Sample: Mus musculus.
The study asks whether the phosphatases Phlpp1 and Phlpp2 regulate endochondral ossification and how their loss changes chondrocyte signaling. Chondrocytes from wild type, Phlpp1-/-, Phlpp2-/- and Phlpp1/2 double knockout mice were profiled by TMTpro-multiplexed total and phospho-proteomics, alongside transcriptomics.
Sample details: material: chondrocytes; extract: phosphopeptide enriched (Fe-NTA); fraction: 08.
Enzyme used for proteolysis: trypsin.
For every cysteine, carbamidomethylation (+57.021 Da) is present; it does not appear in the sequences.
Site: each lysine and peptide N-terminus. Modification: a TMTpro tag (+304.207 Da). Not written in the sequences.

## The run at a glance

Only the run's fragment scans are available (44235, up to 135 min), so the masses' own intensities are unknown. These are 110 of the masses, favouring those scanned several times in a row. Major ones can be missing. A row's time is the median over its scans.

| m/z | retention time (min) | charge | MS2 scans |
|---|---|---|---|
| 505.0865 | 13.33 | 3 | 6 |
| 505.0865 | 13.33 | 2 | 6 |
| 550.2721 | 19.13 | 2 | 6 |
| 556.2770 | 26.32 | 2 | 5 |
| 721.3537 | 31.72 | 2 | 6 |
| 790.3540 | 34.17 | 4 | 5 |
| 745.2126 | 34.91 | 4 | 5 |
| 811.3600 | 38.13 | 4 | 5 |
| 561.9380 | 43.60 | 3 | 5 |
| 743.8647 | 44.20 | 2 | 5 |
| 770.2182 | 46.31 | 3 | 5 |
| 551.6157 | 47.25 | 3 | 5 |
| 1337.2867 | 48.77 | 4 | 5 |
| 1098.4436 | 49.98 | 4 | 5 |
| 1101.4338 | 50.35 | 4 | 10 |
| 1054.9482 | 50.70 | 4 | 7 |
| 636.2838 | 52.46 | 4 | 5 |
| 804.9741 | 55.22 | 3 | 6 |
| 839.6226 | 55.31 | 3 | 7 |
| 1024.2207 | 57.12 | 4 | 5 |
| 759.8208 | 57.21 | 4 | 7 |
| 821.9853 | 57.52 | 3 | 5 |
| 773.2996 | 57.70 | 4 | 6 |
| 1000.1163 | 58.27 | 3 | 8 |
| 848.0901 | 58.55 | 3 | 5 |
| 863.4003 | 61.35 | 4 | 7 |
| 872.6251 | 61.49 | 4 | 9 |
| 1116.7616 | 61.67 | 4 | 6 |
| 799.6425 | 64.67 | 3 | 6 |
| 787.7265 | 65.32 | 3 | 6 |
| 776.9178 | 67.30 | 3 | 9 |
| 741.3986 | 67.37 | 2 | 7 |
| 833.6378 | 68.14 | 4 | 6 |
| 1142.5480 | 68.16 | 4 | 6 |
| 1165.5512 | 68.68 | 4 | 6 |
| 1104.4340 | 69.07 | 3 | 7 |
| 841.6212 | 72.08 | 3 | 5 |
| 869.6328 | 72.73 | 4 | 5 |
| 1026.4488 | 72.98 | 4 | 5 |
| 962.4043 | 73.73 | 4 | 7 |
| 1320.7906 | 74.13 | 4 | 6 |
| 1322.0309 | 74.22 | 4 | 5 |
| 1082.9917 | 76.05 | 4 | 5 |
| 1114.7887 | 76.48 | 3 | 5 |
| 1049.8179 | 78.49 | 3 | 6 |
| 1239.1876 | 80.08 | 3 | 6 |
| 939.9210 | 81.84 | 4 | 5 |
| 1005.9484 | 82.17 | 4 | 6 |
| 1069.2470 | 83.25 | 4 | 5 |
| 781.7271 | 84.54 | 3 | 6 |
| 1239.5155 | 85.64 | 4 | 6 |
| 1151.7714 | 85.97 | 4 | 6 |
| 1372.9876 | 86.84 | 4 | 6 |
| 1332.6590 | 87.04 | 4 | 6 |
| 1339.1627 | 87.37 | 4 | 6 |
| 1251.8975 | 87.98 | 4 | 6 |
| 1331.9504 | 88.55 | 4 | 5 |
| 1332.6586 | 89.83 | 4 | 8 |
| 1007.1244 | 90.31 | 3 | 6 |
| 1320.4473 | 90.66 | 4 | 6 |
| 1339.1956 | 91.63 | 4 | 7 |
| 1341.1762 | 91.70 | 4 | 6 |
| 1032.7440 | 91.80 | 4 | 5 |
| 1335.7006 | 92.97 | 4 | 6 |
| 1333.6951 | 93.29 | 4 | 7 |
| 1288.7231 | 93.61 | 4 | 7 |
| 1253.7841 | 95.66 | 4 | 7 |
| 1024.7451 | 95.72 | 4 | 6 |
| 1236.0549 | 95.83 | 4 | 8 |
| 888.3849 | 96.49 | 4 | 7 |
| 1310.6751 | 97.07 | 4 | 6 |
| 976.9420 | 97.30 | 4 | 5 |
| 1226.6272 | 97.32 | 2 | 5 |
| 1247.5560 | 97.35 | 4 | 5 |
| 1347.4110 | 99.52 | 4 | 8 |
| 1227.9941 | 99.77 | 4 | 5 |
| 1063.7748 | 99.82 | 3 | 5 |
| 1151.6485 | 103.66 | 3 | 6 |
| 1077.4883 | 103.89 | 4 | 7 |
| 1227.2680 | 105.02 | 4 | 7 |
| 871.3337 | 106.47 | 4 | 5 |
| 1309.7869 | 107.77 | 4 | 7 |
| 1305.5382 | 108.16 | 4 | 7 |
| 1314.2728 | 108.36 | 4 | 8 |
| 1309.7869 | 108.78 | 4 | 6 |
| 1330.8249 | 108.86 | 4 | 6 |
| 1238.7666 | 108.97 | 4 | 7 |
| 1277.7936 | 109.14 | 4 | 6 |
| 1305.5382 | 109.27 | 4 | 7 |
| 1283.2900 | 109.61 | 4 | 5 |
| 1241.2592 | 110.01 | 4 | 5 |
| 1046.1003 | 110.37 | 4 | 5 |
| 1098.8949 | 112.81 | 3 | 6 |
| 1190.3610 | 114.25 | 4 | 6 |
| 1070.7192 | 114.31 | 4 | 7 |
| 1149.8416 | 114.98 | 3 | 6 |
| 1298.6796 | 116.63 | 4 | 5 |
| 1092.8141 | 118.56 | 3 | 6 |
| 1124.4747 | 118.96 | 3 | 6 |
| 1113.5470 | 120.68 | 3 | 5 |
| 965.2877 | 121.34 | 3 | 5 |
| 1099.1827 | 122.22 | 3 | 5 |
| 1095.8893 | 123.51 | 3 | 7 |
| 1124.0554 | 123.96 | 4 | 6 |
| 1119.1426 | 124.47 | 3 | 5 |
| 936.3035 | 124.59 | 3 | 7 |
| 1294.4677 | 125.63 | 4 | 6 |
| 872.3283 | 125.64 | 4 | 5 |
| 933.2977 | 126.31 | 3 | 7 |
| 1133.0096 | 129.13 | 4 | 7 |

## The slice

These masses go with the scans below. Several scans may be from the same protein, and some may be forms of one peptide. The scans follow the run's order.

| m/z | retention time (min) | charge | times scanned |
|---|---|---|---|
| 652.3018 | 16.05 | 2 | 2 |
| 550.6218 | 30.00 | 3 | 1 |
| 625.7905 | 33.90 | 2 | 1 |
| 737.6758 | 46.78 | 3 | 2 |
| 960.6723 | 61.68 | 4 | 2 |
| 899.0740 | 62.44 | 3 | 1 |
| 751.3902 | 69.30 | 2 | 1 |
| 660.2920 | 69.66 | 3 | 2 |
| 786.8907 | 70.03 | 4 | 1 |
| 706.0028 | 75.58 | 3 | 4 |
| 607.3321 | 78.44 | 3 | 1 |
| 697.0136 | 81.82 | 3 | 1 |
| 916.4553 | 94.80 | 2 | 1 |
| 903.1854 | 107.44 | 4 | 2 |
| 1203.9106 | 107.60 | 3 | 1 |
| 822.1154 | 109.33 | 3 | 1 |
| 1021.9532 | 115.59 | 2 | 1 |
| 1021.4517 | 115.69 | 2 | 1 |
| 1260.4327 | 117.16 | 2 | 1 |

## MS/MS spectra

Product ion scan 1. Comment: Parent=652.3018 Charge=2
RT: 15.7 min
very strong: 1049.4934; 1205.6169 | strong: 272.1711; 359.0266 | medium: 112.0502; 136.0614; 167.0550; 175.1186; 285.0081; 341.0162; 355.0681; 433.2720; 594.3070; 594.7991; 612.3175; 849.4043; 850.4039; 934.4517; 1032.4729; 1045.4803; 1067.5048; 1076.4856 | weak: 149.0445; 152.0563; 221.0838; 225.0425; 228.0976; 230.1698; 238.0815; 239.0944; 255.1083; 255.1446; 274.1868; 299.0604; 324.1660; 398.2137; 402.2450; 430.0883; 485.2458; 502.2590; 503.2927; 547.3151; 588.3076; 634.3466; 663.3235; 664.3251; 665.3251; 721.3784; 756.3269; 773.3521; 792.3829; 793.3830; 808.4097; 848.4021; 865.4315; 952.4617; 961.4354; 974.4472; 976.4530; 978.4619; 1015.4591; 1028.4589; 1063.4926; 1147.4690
Labelled peaks: 175.1186 y1, 255.1446 y2-NH3, 272.1711 y2, 398.2137 y4-H3PO4, 433.2720 b1, 485.2458 y5-H3PO4, 547.3151 b2, 634.3466 b3, 721.3784 b4, 773.3521 y8-H3PO4, 808.4097 b5, 848.4021 b6-NH3, 865.4315 b6, 934.4517 b7-H3PO4
Top hit: QNSSSGS[+79.9663]PR (prob. 99%)

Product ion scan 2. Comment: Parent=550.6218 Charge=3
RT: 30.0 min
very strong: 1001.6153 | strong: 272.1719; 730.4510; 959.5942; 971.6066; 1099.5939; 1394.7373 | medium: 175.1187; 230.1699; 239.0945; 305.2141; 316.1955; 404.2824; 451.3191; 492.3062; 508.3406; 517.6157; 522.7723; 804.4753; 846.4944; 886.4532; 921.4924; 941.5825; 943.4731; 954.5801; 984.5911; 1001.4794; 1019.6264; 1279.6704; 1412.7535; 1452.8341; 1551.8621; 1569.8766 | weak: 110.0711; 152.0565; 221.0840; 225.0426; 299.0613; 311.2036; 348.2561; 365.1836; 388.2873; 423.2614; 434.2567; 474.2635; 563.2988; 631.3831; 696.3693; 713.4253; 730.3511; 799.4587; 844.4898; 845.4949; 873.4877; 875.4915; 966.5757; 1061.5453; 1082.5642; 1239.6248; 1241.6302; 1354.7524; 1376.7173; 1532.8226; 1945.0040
Labelled peaks: 305.2141 tag ion, 316.1955 b3-H3PO4 2+, 365.1836 b3 2+, 451.3191 y1, 508.3406 y2, 522.7723 b7-H3PO4 2+, 631.3831 b3-H3PO4, 921.4924 y6
Top hit: SRT[+79.9663]PSNDGK (prob. 55%) / S[+79.9663]RTPSNDGK (prob. 35%)
The doubt is over which residue is modified.

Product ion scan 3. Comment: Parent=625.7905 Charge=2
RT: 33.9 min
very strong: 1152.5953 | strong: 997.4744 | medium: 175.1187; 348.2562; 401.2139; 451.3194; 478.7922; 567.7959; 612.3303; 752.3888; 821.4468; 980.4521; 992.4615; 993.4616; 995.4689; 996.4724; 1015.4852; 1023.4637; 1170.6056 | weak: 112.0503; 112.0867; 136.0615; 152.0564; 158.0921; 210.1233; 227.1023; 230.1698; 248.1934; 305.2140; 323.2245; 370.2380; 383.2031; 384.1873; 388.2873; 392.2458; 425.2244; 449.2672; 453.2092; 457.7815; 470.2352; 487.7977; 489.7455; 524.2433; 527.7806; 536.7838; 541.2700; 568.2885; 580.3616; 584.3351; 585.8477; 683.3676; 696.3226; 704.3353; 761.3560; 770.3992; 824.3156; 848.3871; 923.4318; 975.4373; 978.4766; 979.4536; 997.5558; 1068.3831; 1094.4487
Labelled peaks: 112.0867 Imm-R-NH3, 158.0921 y1-NH3, 175.1187 y1, 305.2140 tag ion, 383.2031 y3-H2O, 384.1873 y3-NH3, 392.2458 b1, 401.2139 y3, 449.2672 b2, 470.2352 y4-H3PO4, 541.2700 y5-H3PO4, 584.3351 a3, 612.3303 b3, 683.3676 b4, 704.3353 y6-H3PO4, 752.3888 b5-H3PO4, 761.3560 y7-H3PO4, 978.4766 b7-H3PO4
Top hit: SGYAS[+79.9663]PER (prob. 99%)

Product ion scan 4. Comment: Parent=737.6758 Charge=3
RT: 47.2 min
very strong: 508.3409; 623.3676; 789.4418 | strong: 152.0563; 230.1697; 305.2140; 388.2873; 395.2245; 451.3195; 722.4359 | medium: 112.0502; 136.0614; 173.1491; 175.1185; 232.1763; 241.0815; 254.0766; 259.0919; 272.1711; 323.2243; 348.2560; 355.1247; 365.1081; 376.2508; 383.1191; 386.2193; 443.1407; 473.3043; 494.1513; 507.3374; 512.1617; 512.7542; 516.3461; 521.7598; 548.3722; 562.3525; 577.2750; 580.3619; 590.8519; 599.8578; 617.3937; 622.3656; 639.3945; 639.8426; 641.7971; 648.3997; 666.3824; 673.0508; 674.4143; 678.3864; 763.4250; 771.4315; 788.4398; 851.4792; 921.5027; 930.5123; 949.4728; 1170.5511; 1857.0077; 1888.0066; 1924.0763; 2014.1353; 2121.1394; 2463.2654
Labelled peaks: no ion series assigned
Top hit: not identified

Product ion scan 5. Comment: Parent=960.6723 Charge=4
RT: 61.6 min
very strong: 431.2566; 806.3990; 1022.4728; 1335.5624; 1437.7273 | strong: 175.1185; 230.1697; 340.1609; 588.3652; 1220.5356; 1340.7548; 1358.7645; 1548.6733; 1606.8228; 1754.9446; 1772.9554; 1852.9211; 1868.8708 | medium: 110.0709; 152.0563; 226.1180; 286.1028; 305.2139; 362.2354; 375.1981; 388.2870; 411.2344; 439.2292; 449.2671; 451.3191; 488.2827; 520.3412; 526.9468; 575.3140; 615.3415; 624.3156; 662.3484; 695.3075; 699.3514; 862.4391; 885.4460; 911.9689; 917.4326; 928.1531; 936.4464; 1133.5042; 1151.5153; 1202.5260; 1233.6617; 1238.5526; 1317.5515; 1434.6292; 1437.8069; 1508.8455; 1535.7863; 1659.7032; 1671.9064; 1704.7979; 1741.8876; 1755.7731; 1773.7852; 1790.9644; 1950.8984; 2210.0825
Labelled peaks: 110.0709 Imm-H, 175.1185 y1, 226.1180 internal PQ, 305.2139 tag ion, 340.1609 internal PQN, 362.2354 b1, 375.1981 y3, 431.2566 b2-H2O, 439.2292 internal PQNV, 449.2671 b2, 488.2827 y4, 575.3140 y5, 615.3415 b4-H2O, 662.3484 y6, 806.3990 y8, 885.4460 b11-H3PO4 2+, 917.4326 y9-H2O, 1022.4728 y10, 1133.5042 y11-H2O, 1151.5153 y11, 1220.5356 y12-H3PO4, 1335.5624 y13-H3PO4, 1434.6292 y14-H3PO4, 1535.7863 b9-H3PO4, 1548.6733 y15-H3PO4, 1606.8228 b10-H3PO4, 1704.7979 b10, 1773.7852 y17-H3PO4, 1950.8984 b12-H2O, 2210.0825 b15-H3PO4
Top hit: GSPSHS[+79.9663]KS[+79.9663]PAYTPQNVDS[+79.9663]ESESGSSIAER (prob. 90%) / GSPSHSKS[+79.9663]PAY[+79.9663]TPQNVDS[+79.9663]ESESGSSIAER (prob. 5%)
The doubt is over which residue is modified.

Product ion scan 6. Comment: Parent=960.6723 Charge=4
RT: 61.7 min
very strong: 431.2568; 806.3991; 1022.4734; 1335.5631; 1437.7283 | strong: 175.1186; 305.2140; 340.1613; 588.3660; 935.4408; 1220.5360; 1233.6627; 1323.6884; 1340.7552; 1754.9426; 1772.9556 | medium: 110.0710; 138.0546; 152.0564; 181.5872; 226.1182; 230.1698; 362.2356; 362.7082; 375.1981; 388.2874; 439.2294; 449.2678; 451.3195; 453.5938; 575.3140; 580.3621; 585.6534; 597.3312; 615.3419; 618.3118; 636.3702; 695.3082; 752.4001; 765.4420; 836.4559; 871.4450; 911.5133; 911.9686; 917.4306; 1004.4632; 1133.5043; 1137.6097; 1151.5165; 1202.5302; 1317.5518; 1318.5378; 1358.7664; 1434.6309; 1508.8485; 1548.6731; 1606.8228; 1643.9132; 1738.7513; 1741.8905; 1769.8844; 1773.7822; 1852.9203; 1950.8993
The same precursor as scan 5 and at about the same time. A modification may sit on another residue here, which would move the fragments between the two sites. Shared peaks include that scan's b1, y1, y3, y5, y8, y10 and y11.
Labelled peaks: 110.0710 Imm-H, 175.1186 y1, 226.1182 internal PQ, 305.2140 tag ion, 340.1613 internal PQN, 362.2356 b1, 375.1981 y3, 431.2568 b2-H3PO4, 439.2294 internal PQNV, 575.3140 y5, 615.3419 b4-H3PO4, 636.3702 b7-H3PO4 2+, 695.3082 b4-H2O, 752.4001 b5-H3PO4, 806.3991 y8, 917.4306 y9-H2O, 935.4408 y9, 1004.4632 y10-H2O, 1022.4734 y10, 1133.5043 y11-H2O, 1151.5165 y11, 1220.5360 y12-H3PO4, 1335.5631 y13-H3PO4, 1434.6309 y14-H3PO4, 1548.6731 y15-H3PO4, 1606.8228 b10-H3PO4, 1769.8844 b11-H3PO4, 1773.7822 y17-H3PO4, 1950.8993 b12-H2O
Top hit: GS[+79.9663]PSHSKS[+79.9663]PAYTPQNVDS[+79.9663]ESESGSSIAER (prob. 80%) / GSPS[+79.9663]HSKS[+79.9663]PAYTPQNVDS[+79.9663]ESESGSSIAER (prob. 10%)
The doubt is over which residue is modified.

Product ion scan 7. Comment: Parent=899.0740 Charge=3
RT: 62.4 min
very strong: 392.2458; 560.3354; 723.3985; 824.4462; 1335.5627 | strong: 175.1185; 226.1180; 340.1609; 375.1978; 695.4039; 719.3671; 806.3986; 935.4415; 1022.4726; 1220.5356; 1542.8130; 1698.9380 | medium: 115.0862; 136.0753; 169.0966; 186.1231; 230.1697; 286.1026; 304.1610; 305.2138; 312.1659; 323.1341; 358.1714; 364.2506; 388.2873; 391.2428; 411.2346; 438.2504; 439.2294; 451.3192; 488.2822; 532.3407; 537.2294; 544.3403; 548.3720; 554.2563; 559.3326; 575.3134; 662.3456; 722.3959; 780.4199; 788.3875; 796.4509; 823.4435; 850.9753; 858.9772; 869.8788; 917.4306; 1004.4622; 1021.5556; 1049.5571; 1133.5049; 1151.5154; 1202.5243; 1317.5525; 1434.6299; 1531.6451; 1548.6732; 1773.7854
Relative to scan 5, the neutral mass is about 1144.46 Da lighter. Shared peaks include that scan's y1, y3, y4, y5, y6, y8, y10 and y11. Moved by the same mass: that scan's b10 to 560.3354 (b3 here).
Labelled peaks: 136.0753 Imm-Y, 169.0966 internal PA, 175.1185 y1, 226.1180 internal PQ, 304.1610 y2, 305.2138 tag ion, 340.1609 internal PQN, 358.1714 y3-NH3, 364.2506 a1, 375.1978 y3, 392.2458 b1, 439.2294 internal PQNV, 488.2822 y4, 532.3407 a3, 554.2563 internal PQNVD, 560.3354 b3, 575.3134 y5, 662.3456 y6, 695.4039 a4, 719.3671 y7, 723.3985 b4, 788.3875 y8-H2O, 796.4509 a5, 806.3986 y8, 824.4462 b5, 917.4306 y9-H2O, 935.4415 y9, 1004.4622 y10-H2O, 1021.5556 a7, 1022.4726 y10, 1049.5571 b7, 1133.5049 y11-H2O, 1151.5154 y11, 1220.5356 y12-H3PO4, 1335.5627 y13-H3PO4, 1434.6299 y14-H3PO4, 1548.6732 y15-H3PO4, 1773.7854 y17-H3PO4
Top hit: SPAYTPQNVDS[+79.9663]ESESGSSIAER (prob. 98%)

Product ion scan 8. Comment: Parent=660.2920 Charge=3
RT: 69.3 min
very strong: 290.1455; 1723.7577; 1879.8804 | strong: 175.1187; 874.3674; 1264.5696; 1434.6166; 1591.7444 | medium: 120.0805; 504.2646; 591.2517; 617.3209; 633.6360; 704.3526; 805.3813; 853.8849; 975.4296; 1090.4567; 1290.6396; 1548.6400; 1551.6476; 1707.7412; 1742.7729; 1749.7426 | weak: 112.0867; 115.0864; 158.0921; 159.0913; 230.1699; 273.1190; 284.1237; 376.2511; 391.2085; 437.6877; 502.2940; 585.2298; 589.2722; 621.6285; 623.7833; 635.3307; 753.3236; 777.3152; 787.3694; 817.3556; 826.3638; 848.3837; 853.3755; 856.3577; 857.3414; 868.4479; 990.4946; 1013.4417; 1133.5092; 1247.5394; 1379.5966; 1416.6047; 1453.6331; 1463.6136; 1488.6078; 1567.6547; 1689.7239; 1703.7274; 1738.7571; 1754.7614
Labelled peaks: 112.0867 Imm-R-NH3, 120.0805 Imm-F, 158.0921 y1-NH3, 159.0913 Imm-W, 175.1187 y1, 273.1190 y2-NH3, 284.1237 internal PGE, 290.1455 y2, 376.2511 b1, 391.2085 internal SFR, 437.6877 y7 2+, 502.2940 b3-H3PO4, 504.2646 b7-H3PO4 2+, 585.2298 internal PGEWD, 589.2722 y9 2+, 591.2517 y4, 617.3209 b4-H3PO4, 623.7833 y10-H2O 2+, 704.3526 b5-H3PO4, 753.3236 y13-H3PO4 2+, 777.3152 y6, 853.8849 b13-H3PO4 2+, 856.3577 y7-H2O, 857.3414 y7-NH3, 874.3674 y7, 1013.4417 y8-NH3, 1247.5394 y10-NH3, 1264.5696 y10, 1290.6396 b10-H3PO4, 1379.5966 y11, 1591.7444 b12-H3PO4, 1689.7239 b12
Top hit: AGS[+79.9663]DSFRPGEWDDR (prob. 70%) / AGSDS[+79.9663]FRPGEWDDR (prob. 30%)
The doubt is over which residue is modified.

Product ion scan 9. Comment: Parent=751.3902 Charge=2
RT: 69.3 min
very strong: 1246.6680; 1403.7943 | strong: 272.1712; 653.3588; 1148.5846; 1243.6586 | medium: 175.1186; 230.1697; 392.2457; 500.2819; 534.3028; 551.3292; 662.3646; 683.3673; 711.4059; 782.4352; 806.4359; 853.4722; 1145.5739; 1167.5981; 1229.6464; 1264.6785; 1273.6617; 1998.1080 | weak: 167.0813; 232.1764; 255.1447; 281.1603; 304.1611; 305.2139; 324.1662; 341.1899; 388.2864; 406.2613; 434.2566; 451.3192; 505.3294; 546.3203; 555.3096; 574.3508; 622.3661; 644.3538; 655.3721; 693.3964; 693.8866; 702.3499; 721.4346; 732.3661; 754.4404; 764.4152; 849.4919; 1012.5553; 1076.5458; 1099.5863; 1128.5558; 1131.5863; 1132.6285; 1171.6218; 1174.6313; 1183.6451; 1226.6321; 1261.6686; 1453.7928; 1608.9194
Labelled peaks: 175.1186 y1, 255.1447 y2-NH3, 272.1712 y2, 305.2139 tag ion, 341.1899 y3-H3PO4, 392.2457 b1, 551.3292 y5-H3PO4, 555.3096 b2, 622.3661 y6-H3PO4, 655.3721 a3, 683.3673 b3, 721.4346 y7-H3PO4, 754.4404 a4, 782.4352 b4, 849.4919 y8-H3PO4, 853.4722 b5, 1012.5553 y9-H3PO4, 1132.6285 b8-H3PO4
Top hit: SYQVAPLS[+79.9663]PR (prob. 99%)

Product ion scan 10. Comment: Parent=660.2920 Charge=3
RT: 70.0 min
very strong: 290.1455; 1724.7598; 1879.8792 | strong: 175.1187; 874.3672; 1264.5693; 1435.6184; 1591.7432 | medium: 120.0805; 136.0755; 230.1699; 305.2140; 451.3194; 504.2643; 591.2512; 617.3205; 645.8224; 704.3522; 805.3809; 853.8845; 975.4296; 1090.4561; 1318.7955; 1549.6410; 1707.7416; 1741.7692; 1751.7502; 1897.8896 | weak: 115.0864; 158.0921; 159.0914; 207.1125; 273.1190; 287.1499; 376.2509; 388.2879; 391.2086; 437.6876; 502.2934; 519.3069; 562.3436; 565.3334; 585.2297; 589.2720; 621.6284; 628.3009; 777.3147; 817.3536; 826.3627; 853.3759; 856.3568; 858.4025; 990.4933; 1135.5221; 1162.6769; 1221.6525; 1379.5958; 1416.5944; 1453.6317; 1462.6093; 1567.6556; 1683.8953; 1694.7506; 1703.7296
Labelled peaks: 120.0805 Imm-F, 158.0921 y1-NH3, 159.0914 Imm-W, 175.1187 y1, 273.1190 y2-NH3, 290.1455 y2, 305.2140 tag ion, 376.2509 b1, 391.2086 internal SFR, 437.6876 y7 2+, 502.2934 b3-H3PO4, 504.2643 b7-H3PO4 2+, 585.2297 internal PGEWD, 589.2720 y9 2+, 591.2512 y4, 617.3205 b4-H3PO4, 645.8224 b10-H3PO4 2+, 704.3522 b5-H3PO4, 777.3147 y6, 853.8845 b13-H3PO4 2+, 856.3568 y7-H2O, 874.3672 y7, 1264.5693 y10, 1379.5958 y11, 1591.7432 b12-H3PO4
Top hit: AGS[+79.9663]DSFRPGEWDDR (prob. 98%)

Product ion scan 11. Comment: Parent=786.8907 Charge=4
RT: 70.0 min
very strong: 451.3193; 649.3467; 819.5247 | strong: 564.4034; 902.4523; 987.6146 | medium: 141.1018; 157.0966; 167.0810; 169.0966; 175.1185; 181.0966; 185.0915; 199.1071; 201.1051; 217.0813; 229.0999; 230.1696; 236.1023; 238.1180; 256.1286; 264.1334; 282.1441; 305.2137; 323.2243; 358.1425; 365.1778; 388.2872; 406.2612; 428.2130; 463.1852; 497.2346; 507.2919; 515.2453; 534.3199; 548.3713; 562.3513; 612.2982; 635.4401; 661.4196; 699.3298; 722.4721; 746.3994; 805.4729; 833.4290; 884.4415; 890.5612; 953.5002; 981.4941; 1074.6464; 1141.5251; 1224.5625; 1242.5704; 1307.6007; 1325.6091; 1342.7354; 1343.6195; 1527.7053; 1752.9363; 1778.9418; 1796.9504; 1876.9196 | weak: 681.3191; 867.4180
Labelled peaks: 141.1018 internal PA-CO, 157.0966 internal PS-CO, 167.0810 internal PS-H2O, 169.0966 internal PA, 181.0966 internal TP-H2O, 185.0915 internal PS, 199.1071 internal TP, 238.1180 internal SPA-H2O, 256.1286 internal SPA, 264.1334 internal PSP-H2O, 282.1441 internal PSP, 305.2137 tag ion, 406.2612 b1, 428.2130 internal PTTQ, 451.3193 y1, 515.2453 internal PTTQS, 534.3199 b2, 564.4034 y2, 612.2982 internal PSPTTQ, 635.4401 y3, 649.3467 b3, 722.4721 y4, 746.3994 b4, 819.5247 y5, 833.4290 b5, 890.5612 y6, 902.4523 b6-H3PO4, 987.6146 y7, 1074.6464 y8
Top hit: TQDPSS[+79.9663]PCTTPSPTTQSPAPSAIK (prob. 90%) / TQDPSSPCTT[+79.9663]PSPTTQSPAPSAIK (prob. 5%)
The doubt is over which residue is modified.

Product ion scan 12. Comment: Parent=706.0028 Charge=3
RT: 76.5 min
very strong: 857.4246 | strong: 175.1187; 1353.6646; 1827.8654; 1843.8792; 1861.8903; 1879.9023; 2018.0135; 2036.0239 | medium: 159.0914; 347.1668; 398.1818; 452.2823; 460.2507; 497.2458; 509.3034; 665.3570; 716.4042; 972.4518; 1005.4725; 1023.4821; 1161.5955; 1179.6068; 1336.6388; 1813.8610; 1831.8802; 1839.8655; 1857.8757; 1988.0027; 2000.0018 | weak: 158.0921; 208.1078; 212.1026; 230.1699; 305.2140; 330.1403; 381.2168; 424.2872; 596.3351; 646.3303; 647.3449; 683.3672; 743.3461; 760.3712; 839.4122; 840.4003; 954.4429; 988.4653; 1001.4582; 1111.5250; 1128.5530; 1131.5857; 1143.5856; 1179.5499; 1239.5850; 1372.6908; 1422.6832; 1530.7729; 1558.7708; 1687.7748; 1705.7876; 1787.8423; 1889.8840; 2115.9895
Labelled peaks: 158.0921 y1-NH3, 159.0914 Imm-W, 175.1187 y1, 212.1026 internal PN, 305.2140 tag ion, 330.1403 y3-NH3, 347.1668 y3, 398.1818 internal PNW, 424.2872 a1, 452.2823 b1, 460.2507 y4, 497.2458 internal PQRD, 509.3034 b2, 596.3351 b3, 646.3303 y5, 665.3570 b4-H3PO4, 743.3461 y6-NH3, 760.3712 y6, 839.4122 y7-H2O, 840.4003 y7-NH3, 857.4246 y7, 954.4429 y8-H2O, 972.4518 y8, 1111.5250 y9-NH3, 1128.5530 y9, 1161.5955 b8-H3PO4, 1239.5850 y10-NH3, 1336.6388 y11-NH3, 1353.6646 y11, 1372.6908 b10-H3PO4, 1422.6832 y12-H3PO4, 1558.7708 b11-H3PO4, 2115.9895 p
Top hit: FGSS[+79.9663]PQRDPNWIGDR (prob. 99%)

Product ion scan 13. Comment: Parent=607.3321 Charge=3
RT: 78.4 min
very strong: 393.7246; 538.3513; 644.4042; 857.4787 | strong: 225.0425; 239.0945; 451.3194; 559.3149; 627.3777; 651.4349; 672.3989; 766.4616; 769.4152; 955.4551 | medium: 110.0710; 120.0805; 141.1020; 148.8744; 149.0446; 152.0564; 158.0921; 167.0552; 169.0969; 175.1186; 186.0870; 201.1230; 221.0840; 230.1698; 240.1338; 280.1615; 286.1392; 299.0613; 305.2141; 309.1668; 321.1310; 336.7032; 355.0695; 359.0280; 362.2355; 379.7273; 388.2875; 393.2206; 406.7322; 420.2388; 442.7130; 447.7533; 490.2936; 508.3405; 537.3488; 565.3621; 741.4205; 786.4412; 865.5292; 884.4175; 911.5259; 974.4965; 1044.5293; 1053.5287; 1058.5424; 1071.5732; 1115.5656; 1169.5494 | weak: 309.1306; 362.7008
Labelled peaks: 158.0921 internal NA-CO, 186.0870 internal NA, 201.1230 internal IS, 286.1392 internal AVD, 305.2141 tag ion, 362.2355 b1, 451.3194 y1, 490.2936 b2, 538.3513 y2, 559.3149 b3-H3PO4, 651.4349 y3, 672.3989 b4-H3PO4, 766.4616 y4, 786.4412 b5-H3PO4, 857.4787 b6-H3PO4, 865.5292 y5, 884.4175 b5, 955.4551 b6, 1071.5732 b8-H3PO4, 1169.5494 b8
Top hit: GQS[+79.9663]LNAVDISK (prob. 99%)

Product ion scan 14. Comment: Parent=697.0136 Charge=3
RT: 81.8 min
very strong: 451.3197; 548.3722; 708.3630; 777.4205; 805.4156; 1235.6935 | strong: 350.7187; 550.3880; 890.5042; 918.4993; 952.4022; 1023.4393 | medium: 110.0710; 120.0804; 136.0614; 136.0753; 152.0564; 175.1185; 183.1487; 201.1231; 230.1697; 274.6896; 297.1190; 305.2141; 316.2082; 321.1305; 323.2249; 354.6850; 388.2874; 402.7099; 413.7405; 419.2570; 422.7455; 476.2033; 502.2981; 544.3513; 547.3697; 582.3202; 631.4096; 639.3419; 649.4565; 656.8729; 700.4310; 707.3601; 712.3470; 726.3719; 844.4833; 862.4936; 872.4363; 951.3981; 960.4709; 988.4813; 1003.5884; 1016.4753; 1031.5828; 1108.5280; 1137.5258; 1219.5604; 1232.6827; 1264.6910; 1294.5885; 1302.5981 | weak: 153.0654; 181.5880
Labelled peaks: 136.0753 Imm-Y, 201.1231 internal IS, 274.6896 y2 2+, 305.2141 tag ion, 316.2082 y3-H3PO4 2+, 419.2570 b1, 451.3197 y1, 548.3722 y2, 582.3202 b2, 631.4096 y3-H3PO4, 639.3419 b3, 708.3630 b4-H3PO4, 805.4156 b5-H3PO4, 862.4936 y6-H3PO4, 918.4993 b6-H3PO4, 960.4709 y6, 988.4813 a6, 1016.4753 b6, 1031.5828 b7-H3PO4
Top hit: NYGS[+79.9663]PLISGST[+79.9663]PK (prob. 95%)

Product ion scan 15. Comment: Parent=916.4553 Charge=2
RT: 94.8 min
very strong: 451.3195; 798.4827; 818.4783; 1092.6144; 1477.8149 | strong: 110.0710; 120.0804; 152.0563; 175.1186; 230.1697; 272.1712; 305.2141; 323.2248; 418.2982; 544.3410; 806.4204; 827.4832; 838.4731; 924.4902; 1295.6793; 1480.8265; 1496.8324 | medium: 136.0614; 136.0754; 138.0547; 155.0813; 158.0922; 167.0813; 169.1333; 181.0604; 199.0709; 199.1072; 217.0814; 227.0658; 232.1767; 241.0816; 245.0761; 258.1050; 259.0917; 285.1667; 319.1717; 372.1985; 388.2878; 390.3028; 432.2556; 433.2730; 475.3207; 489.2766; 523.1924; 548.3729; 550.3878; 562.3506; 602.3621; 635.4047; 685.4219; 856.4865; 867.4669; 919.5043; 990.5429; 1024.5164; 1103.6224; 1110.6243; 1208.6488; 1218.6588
Labelled peaks: 158.0922 y1-NH3, 175.1186 y1, 305.2141 tag ion, 319.1717 y3, 390.3028 a1, 418.2982 b1, 432.2556 y4, 475.3207 b2, 489.2766 y5, 544.3410 b3-H3PO4, 602.3621 y6, 798.4827 y8, 867.4669 p-H3PO4 2+, 1092.6144 y12-H3PO4
Top hit: LGS[+79.9663]PAGS[+79.9663]PVLGISGR (prob. 99%)

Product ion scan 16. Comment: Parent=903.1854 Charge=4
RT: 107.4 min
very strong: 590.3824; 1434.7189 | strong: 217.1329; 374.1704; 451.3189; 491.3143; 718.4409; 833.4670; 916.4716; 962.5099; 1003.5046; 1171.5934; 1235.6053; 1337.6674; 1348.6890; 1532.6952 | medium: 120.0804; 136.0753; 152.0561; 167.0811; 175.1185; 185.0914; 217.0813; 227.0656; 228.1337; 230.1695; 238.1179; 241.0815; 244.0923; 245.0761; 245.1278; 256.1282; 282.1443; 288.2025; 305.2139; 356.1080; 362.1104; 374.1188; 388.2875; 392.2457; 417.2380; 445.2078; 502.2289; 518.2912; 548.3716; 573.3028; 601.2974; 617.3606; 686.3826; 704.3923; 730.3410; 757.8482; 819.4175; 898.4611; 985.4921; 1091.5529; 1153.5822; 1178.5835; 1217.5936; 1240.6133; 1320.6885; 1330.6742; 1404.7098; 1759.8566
Labelled peaks: 120.0804 Imm-F, 167.0811 internal SP-H2O, 175.1185 y1, 185.0914 internal SP, 217.0813 internal ES, 217.1329 internal PF-CO, 227.0656 internal DE-H2O, 228.1337 internal VQ, 238.1179 internal PAS-H2O, 244.0923 internal QD, 245.0761 internal DE, 245.1278 internal PF, 256.1282 internal PAS, 288.2025 y2, 305.2139 tag ion, 356.1080 internal DEE-H2O, 362.1104 internal PPS[+79.9663], 374.1188 internal DEE, 374.1704 internal PFE, 392.2457 b1, 445.2078 internal PFEA, 491.3143 b2, 502.2289 internal PFEAG, 518.2912 y4, 590.3824 b3, 601.2974 internal PFEAGV, 617.3606 y5, 686.3826 y6-H2O, 704.3923 y6, 718.4409 b4, 757.8482 y14-H2O 2+, 819.4175 y7, 833.4670 b5, 898.4611 y8-H2O, 916.4716 y8, 962.5099 b6, 985.4921 y9-H2O, 1003.5046 y9, 1091.5529 b7, 1153.5822 y11-H2O, 1171.5934 y11, 1178.5835 b8, 1217.5936 b9-H2O, 1235.6053 b9, 1240.6133 y12-H3PO4, 1320.6885 a10, 1330.6742 b10-H2O, 1337.6674 y13-H3PO4, 1348.6890 b10, 1434.7189 y14-H3PO4, 1532.6952 y14
Top hit: SVVQDEESGLPFEAGVEPPS[+79.9663]PASPDSVTELR (prob. 98%)

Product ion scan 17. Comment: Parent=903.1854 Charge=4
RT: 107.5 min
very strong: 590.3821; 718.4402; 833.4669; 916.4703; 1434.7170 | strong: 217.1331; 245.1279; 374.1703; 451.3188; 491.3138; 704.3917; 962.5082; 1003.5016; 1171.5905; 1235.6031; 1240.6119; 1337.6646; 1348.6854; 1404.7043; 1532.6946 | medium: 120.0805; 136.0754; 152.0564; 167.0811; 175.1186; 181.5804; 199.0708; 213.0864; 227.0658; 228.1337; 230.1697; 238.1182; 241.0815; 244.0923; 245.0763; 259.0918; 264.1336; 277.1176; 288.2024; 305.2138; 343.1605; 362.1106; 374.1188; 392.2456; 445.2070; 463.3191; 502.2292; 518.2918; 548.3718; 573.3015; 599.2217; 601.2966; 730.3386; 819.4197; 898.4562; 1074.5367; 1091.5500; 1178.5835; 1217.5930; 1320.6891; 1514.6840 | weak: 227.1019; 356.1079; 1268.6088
The same precursor as scan 16 and at about the same time. Recurring here: scan 16's y2, y4, y6, y7, y8, y9, y11 and y14.
Labelled peaks: 120.0805 Imm-F, 175.1186 y1, 213.0864 internal PD, 217.1331 internal PF-CO, 227.0658 internal DE-H2O, 227.1019 internal EP, 228.1337 internal VQ, 241.0815 internal EE-H2O, 244.0923 internal QD, 245.0763 internal DE, 245.1279 internal PF, 259.0918 internal EE, 277.1176 internal FE, 288.2024 y2, 305.2138 tag ion, 343.1605 internal VQD, 356.1079 internal DEE-H2O, 362.1106 internal PPS[+79.9663], 374.1188 internal DEE, 374.1703 internal PFE, 392.2456 b1, 445.2070 internal PFEA, 463.3191 a2, 491.3138 b2, 502.2292 internal PFEAG, 518.2918 y4, 590.3821 b3, 601.2966 internal PFEAGV, 704.3917 y6, 718.4402 b4, 819.4197 y7, 833.4669 b5, 898.4562 y8-H2O, 916.4703 y8, 962.5082 b6, 1003.5016 y9, 1074.5367 y10, 1091.5500 b7, 1171.5905 y11, 1178.5835 b8, 1217.5930 b9-H2O, 1235.6031 b9, 1240.6119 y12-H3PO4, 1320.6891 a10, 1337.6646 y13-H3PO4, 1348.6854 b10, 1434.7170 y14-H3PO4, 1514.6840 y14-H2O, 1532.6946 y14
Top hit: SVVQDEESGLPFEAGVEPPS[+79.9663]PASPDSVTELR (prob. 99%)

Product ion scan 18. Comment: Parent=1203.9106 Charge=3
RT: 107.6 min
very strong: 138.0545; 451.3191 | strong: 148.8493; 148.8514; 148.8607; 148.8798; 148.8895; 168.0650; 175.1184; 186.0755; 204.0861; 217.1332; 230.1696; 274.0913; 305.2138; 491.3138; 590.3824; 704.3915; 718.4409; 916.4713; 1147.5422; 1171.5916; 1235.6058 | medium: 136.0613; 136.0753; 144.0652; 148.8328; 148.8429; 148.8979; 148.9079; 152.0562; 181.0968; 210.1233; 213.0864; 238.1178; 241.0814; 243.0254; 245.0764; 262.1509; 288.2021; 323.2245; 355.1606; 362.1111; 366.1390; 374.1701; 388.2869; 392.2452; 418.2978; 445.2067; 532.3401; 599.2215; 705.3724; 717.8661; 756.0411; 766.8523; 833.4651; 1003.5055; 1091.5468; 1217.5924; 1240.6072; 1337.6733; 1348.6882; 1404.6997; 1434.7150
The same neutral mass as scan 16, at another charge and at about the same time. Shared peaks include scan 16's b9, b10, y1, y2, y6, y8, y9 and y11.
Labelled peaks: 175.1184 y1, 288.2021 y2, 305.2138 tag ion, 362.1111 internal PPS[+79.9663], 374.1701 internal PFE, 392.2452 b1, 445.2067 internal PFEA, 491.3138 b2, 590.3824 b3, 704.3915 y6, 717.8661 y14-H3PO4 2+, 718.4409 b4, 766.8523 y14 2+, 833.4651 b5, 916.4713 y8, 1003.5055 y9, 1091.5468 b7, 1171.5916 y11, 1217.5924 b9-H2O, 1235.6058 b9, 1240.6072 y12-H3PO4, 1337.6733 y13-H3PO4, 1348.6882 b10, 1434.7150 y14-H3PO4
Top hit: SVVQDEESGLPFEAGVEPPS[+79.9663]PASPDSVTELR (prob. 99%)

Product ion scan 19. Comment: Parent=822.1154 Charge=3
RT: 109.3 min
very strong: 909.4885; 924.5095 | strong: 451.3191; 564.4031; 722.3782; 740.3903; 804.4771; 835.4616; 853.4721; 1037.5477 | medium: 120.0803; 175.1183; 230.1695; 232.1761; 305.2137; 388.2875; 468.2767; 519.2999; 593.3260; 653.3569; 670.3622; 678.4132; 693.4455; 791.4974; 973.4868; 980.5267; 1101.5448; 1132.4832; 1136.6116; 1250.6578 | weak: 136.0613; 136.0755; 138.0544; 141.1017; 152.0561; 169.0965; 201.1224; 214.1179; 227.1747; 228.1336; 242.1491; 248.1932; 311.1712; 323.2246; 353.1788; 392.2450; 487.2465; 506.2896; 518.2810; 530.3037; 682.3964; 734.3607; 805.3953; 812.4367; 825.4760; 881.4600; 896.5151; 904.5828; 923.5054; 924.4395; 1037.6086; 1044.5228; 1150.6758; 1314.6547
Labelled peaks: 120.0803 Imm-F, 141.1017 internal AP-CO, 169.0965 internal AP, 175.1183 y1, 201.1224 internal SL, 214.1179 internal NV, 227.1747 internal IL, 228.1336 internal LN, 242.1491 internal AAV, 305.2137 tag ion, 311.1712 internal APAA, 392.2450 b1, 487.2465 y10 2+, 506.2896 b2, 530.3037 y5, 653.3569 b3, 670.3622 y7-CH4SO, 722.3782 b4-H2O, 734.3607 y7, 740.3903 b4, 805.3953 y8, 812.4367 y9-CH4SO, 825.4760 a5, 835.4616 b5-H2O, 853.4721 b5, 896.5151 a6, 909.4885 y10-CH4SO, 924.5095 b6, 973.4868 y10, 980.5267 y11-CH4SO, 1037.5477 y12-CH4SO, 1044.5228 y11, 1101.5448 y12, 1136.6116 y13-CH4SO, 1150.6758 b8, 1250.6578 y14-CH4SO, 1314.6547 y14
Top hit: SNFSLAILNVGAPAAGM[+15.9949]NAAVR (prob. 99%)

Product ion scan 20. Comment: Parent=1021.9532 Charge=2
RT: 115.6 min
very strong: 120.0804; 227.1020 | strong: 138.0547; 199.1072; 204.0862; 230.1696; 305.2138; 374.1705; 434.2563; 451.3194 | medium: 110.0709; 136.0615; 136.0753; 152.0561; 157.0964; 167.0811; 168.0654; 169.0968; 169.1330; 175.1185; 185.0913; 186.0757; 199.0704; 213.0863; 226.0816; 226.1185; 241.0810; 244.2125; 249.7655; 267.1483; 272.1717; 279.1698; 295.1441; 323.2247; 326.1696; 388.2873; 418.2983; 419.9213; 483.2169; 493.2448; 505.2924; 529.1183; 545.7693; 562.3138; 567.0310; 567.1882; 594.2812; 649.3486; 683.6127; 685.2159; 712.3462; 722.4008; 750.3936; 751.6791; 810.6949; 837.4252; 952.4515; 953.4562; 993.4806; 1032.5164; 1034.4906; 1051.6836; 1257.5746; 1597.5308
Labelled peaks: 120.0804 Imm-F, 279.1698 y2, 305.2138 tag ion, 434.2563 b1, 505.2924 b2, 562.3138 b3, 649.3486 b4, 722.4008 a5, 750.3936 b5, 837.4252 b6, 952.4515 b7, 953.4562 b7 isotope
Top hit: EAGSTSDS[+79.9663]PSSPEFFL with an M+1 precursor (prob. 45%) / EAGSTSDSPSS[+79.9663]PEFFL with an M+1 precursor (prob. 40%)
The doubt is over which residue is modified.

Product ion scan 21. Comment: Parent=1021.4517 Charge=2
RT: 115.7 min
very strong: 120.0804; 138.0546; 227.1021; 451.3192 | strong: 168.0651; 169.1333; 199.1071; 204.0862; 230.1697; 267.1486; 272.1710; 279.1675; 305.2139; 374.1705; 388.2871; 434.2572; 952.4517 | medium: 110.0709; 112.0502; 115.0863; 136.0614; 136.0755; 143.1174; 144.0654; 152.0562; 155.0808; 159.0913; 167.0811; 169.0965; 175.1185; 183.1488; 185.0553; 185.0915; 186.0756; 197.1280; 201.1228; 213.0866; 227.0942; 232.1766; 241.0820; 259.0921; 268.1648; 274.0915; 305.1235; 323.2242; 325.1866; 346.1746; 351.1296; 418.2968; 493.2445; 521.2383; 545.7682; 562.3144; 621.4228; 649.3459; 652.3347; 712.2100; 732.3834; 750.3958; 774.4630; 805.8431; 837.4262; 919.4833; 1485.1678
Labelled peaks: 120.0804 Imm-F, 279.1675 y2, 305.2139 tag ion, 434.2572 b1, 562.3144 b3, 649.3459 b4, 652.3347 y5, 732.3834 b5-H2O, 750.3958 b5, 837.4262 b6, 952.4517 b7
Top hit: EAGSTSDS[+79.9663]PSSPEFFL (prob. 70%) / EAGSTSDSPSS[+79.9663]PEFFL (prob. 25%)
The doubt is over which residue is modified.

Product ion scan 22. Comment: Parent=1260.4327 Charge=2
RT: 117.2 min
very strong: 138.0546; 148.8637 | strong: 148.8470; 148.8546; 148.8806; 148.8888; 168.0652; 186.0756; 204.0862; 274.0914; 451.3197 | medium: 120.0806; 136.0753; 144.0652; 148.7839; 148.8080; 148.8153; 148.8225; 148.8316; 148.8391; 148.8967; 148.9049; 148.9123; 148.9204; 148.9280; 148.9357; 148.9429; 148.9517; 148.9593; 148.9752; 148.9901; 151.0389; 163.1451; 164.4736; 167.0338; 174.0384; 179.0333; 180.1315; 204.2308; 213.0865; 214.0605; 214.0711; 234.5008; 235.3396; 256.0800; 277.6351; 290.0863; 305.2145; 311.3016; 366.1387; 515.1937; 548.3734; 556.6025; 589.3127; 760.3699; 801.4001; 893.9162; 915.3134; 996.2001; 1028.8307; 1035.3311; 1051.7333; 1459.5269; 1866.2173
Labelled peaks: no ion series assigned
Top hit: none found

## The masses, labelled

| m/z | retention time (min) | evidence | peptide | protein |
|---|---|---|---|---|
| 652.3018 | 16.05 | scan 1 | QNSSSGS[+79.9663]PR | Med1 |
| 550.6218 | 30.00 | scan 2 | SRT[+79.9663]PSNDGK (site uncertain) | Med1 |
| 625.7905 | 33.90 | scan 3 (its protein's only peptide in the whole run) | SGYAS[+79.9663]PER | Zfp777 (rests on one peptide) |
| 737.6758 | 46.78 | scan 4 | unknown | - |
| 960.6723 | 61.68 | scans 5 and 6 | GSPSHS[+79.9663]KS[+79.9663]PAYTPQNVDS[+79.9663]ESESGSSIAER (site uncertain) | Med1 |
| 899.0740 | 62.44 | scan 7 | SPAYTPQNVDS[+79.9663]ESESGSSIAER | Med1 |
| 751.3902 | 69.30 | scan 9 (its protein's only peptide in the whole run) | SYQVAPLS[+79.9663]PR | Dlgap5 (rests on one peptide) |
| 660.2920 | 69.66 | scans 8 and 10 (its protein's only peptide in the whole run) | AGS[+79.9663]DSFRPGEWDDR | Tmbim1 (rests on one peptide) |
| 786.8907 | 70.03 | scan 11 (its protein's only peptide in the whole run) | TQDPSS[+79.9663]PCTTPSPTTQSPAPSAIK (site uncertain) | Chaf1b (rests on one peptide) |
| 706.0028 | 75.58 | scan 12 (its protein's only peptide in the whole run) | FGSS[+79.9663]PQRDPNWIGDR | Casc3 (rests on one peptide) |
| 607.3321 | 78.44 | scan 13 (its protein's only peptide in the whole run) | GQS[+79.9663]LNAVDISK | Farp2 (rests on one peptide) |
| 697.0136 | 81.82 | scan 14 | NYGS[+79.9663]PLISGST[+79.9663]PK | Med1 |
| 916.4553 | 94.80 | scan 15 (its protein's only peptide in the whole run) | LGS[+79.9663]PAGS[+79.9663]PVLGISGR | Dgkq (rests on one peptide) |
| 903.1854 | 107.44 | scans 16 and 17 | SVVQDEESGLPFEAGVEPPS[+79.9663]PASPDSVTELR | Niban2 |
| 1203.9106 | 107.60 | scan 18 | SVVQDEESGLPFEAGVEPPS[+79.9663]PASPDSVTELR | Niban2 |
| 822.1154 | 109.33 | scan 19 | SNFSLAILNVGAPAAGM[+15.9949]NAAVR | Pfkl |
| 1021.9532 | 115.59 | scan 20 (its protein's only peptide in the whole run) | EAGSTSDS[+79.9663]PSSPEFFL with an M+1 precursor (site uncertain) | Mafb (rests on one peptide) |
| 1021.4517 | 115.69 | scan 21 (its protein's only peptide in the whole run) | EAGSTSDS[+79.9663]PSSPEFFL (site uncertain) | Mafb (rests on one peptide) |
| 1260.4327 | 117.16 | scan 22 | unknown | - |

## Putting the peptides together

- Scans 1, 2, 5, 6, 7 and 14: 5 peptides of Mediator of RNA polymerase II transcription subunit 1 (Med1, Q925J9). These scans cover residues 669-677, 996-1004, 1432-1444 and 1448-1476 of its 1575 residues.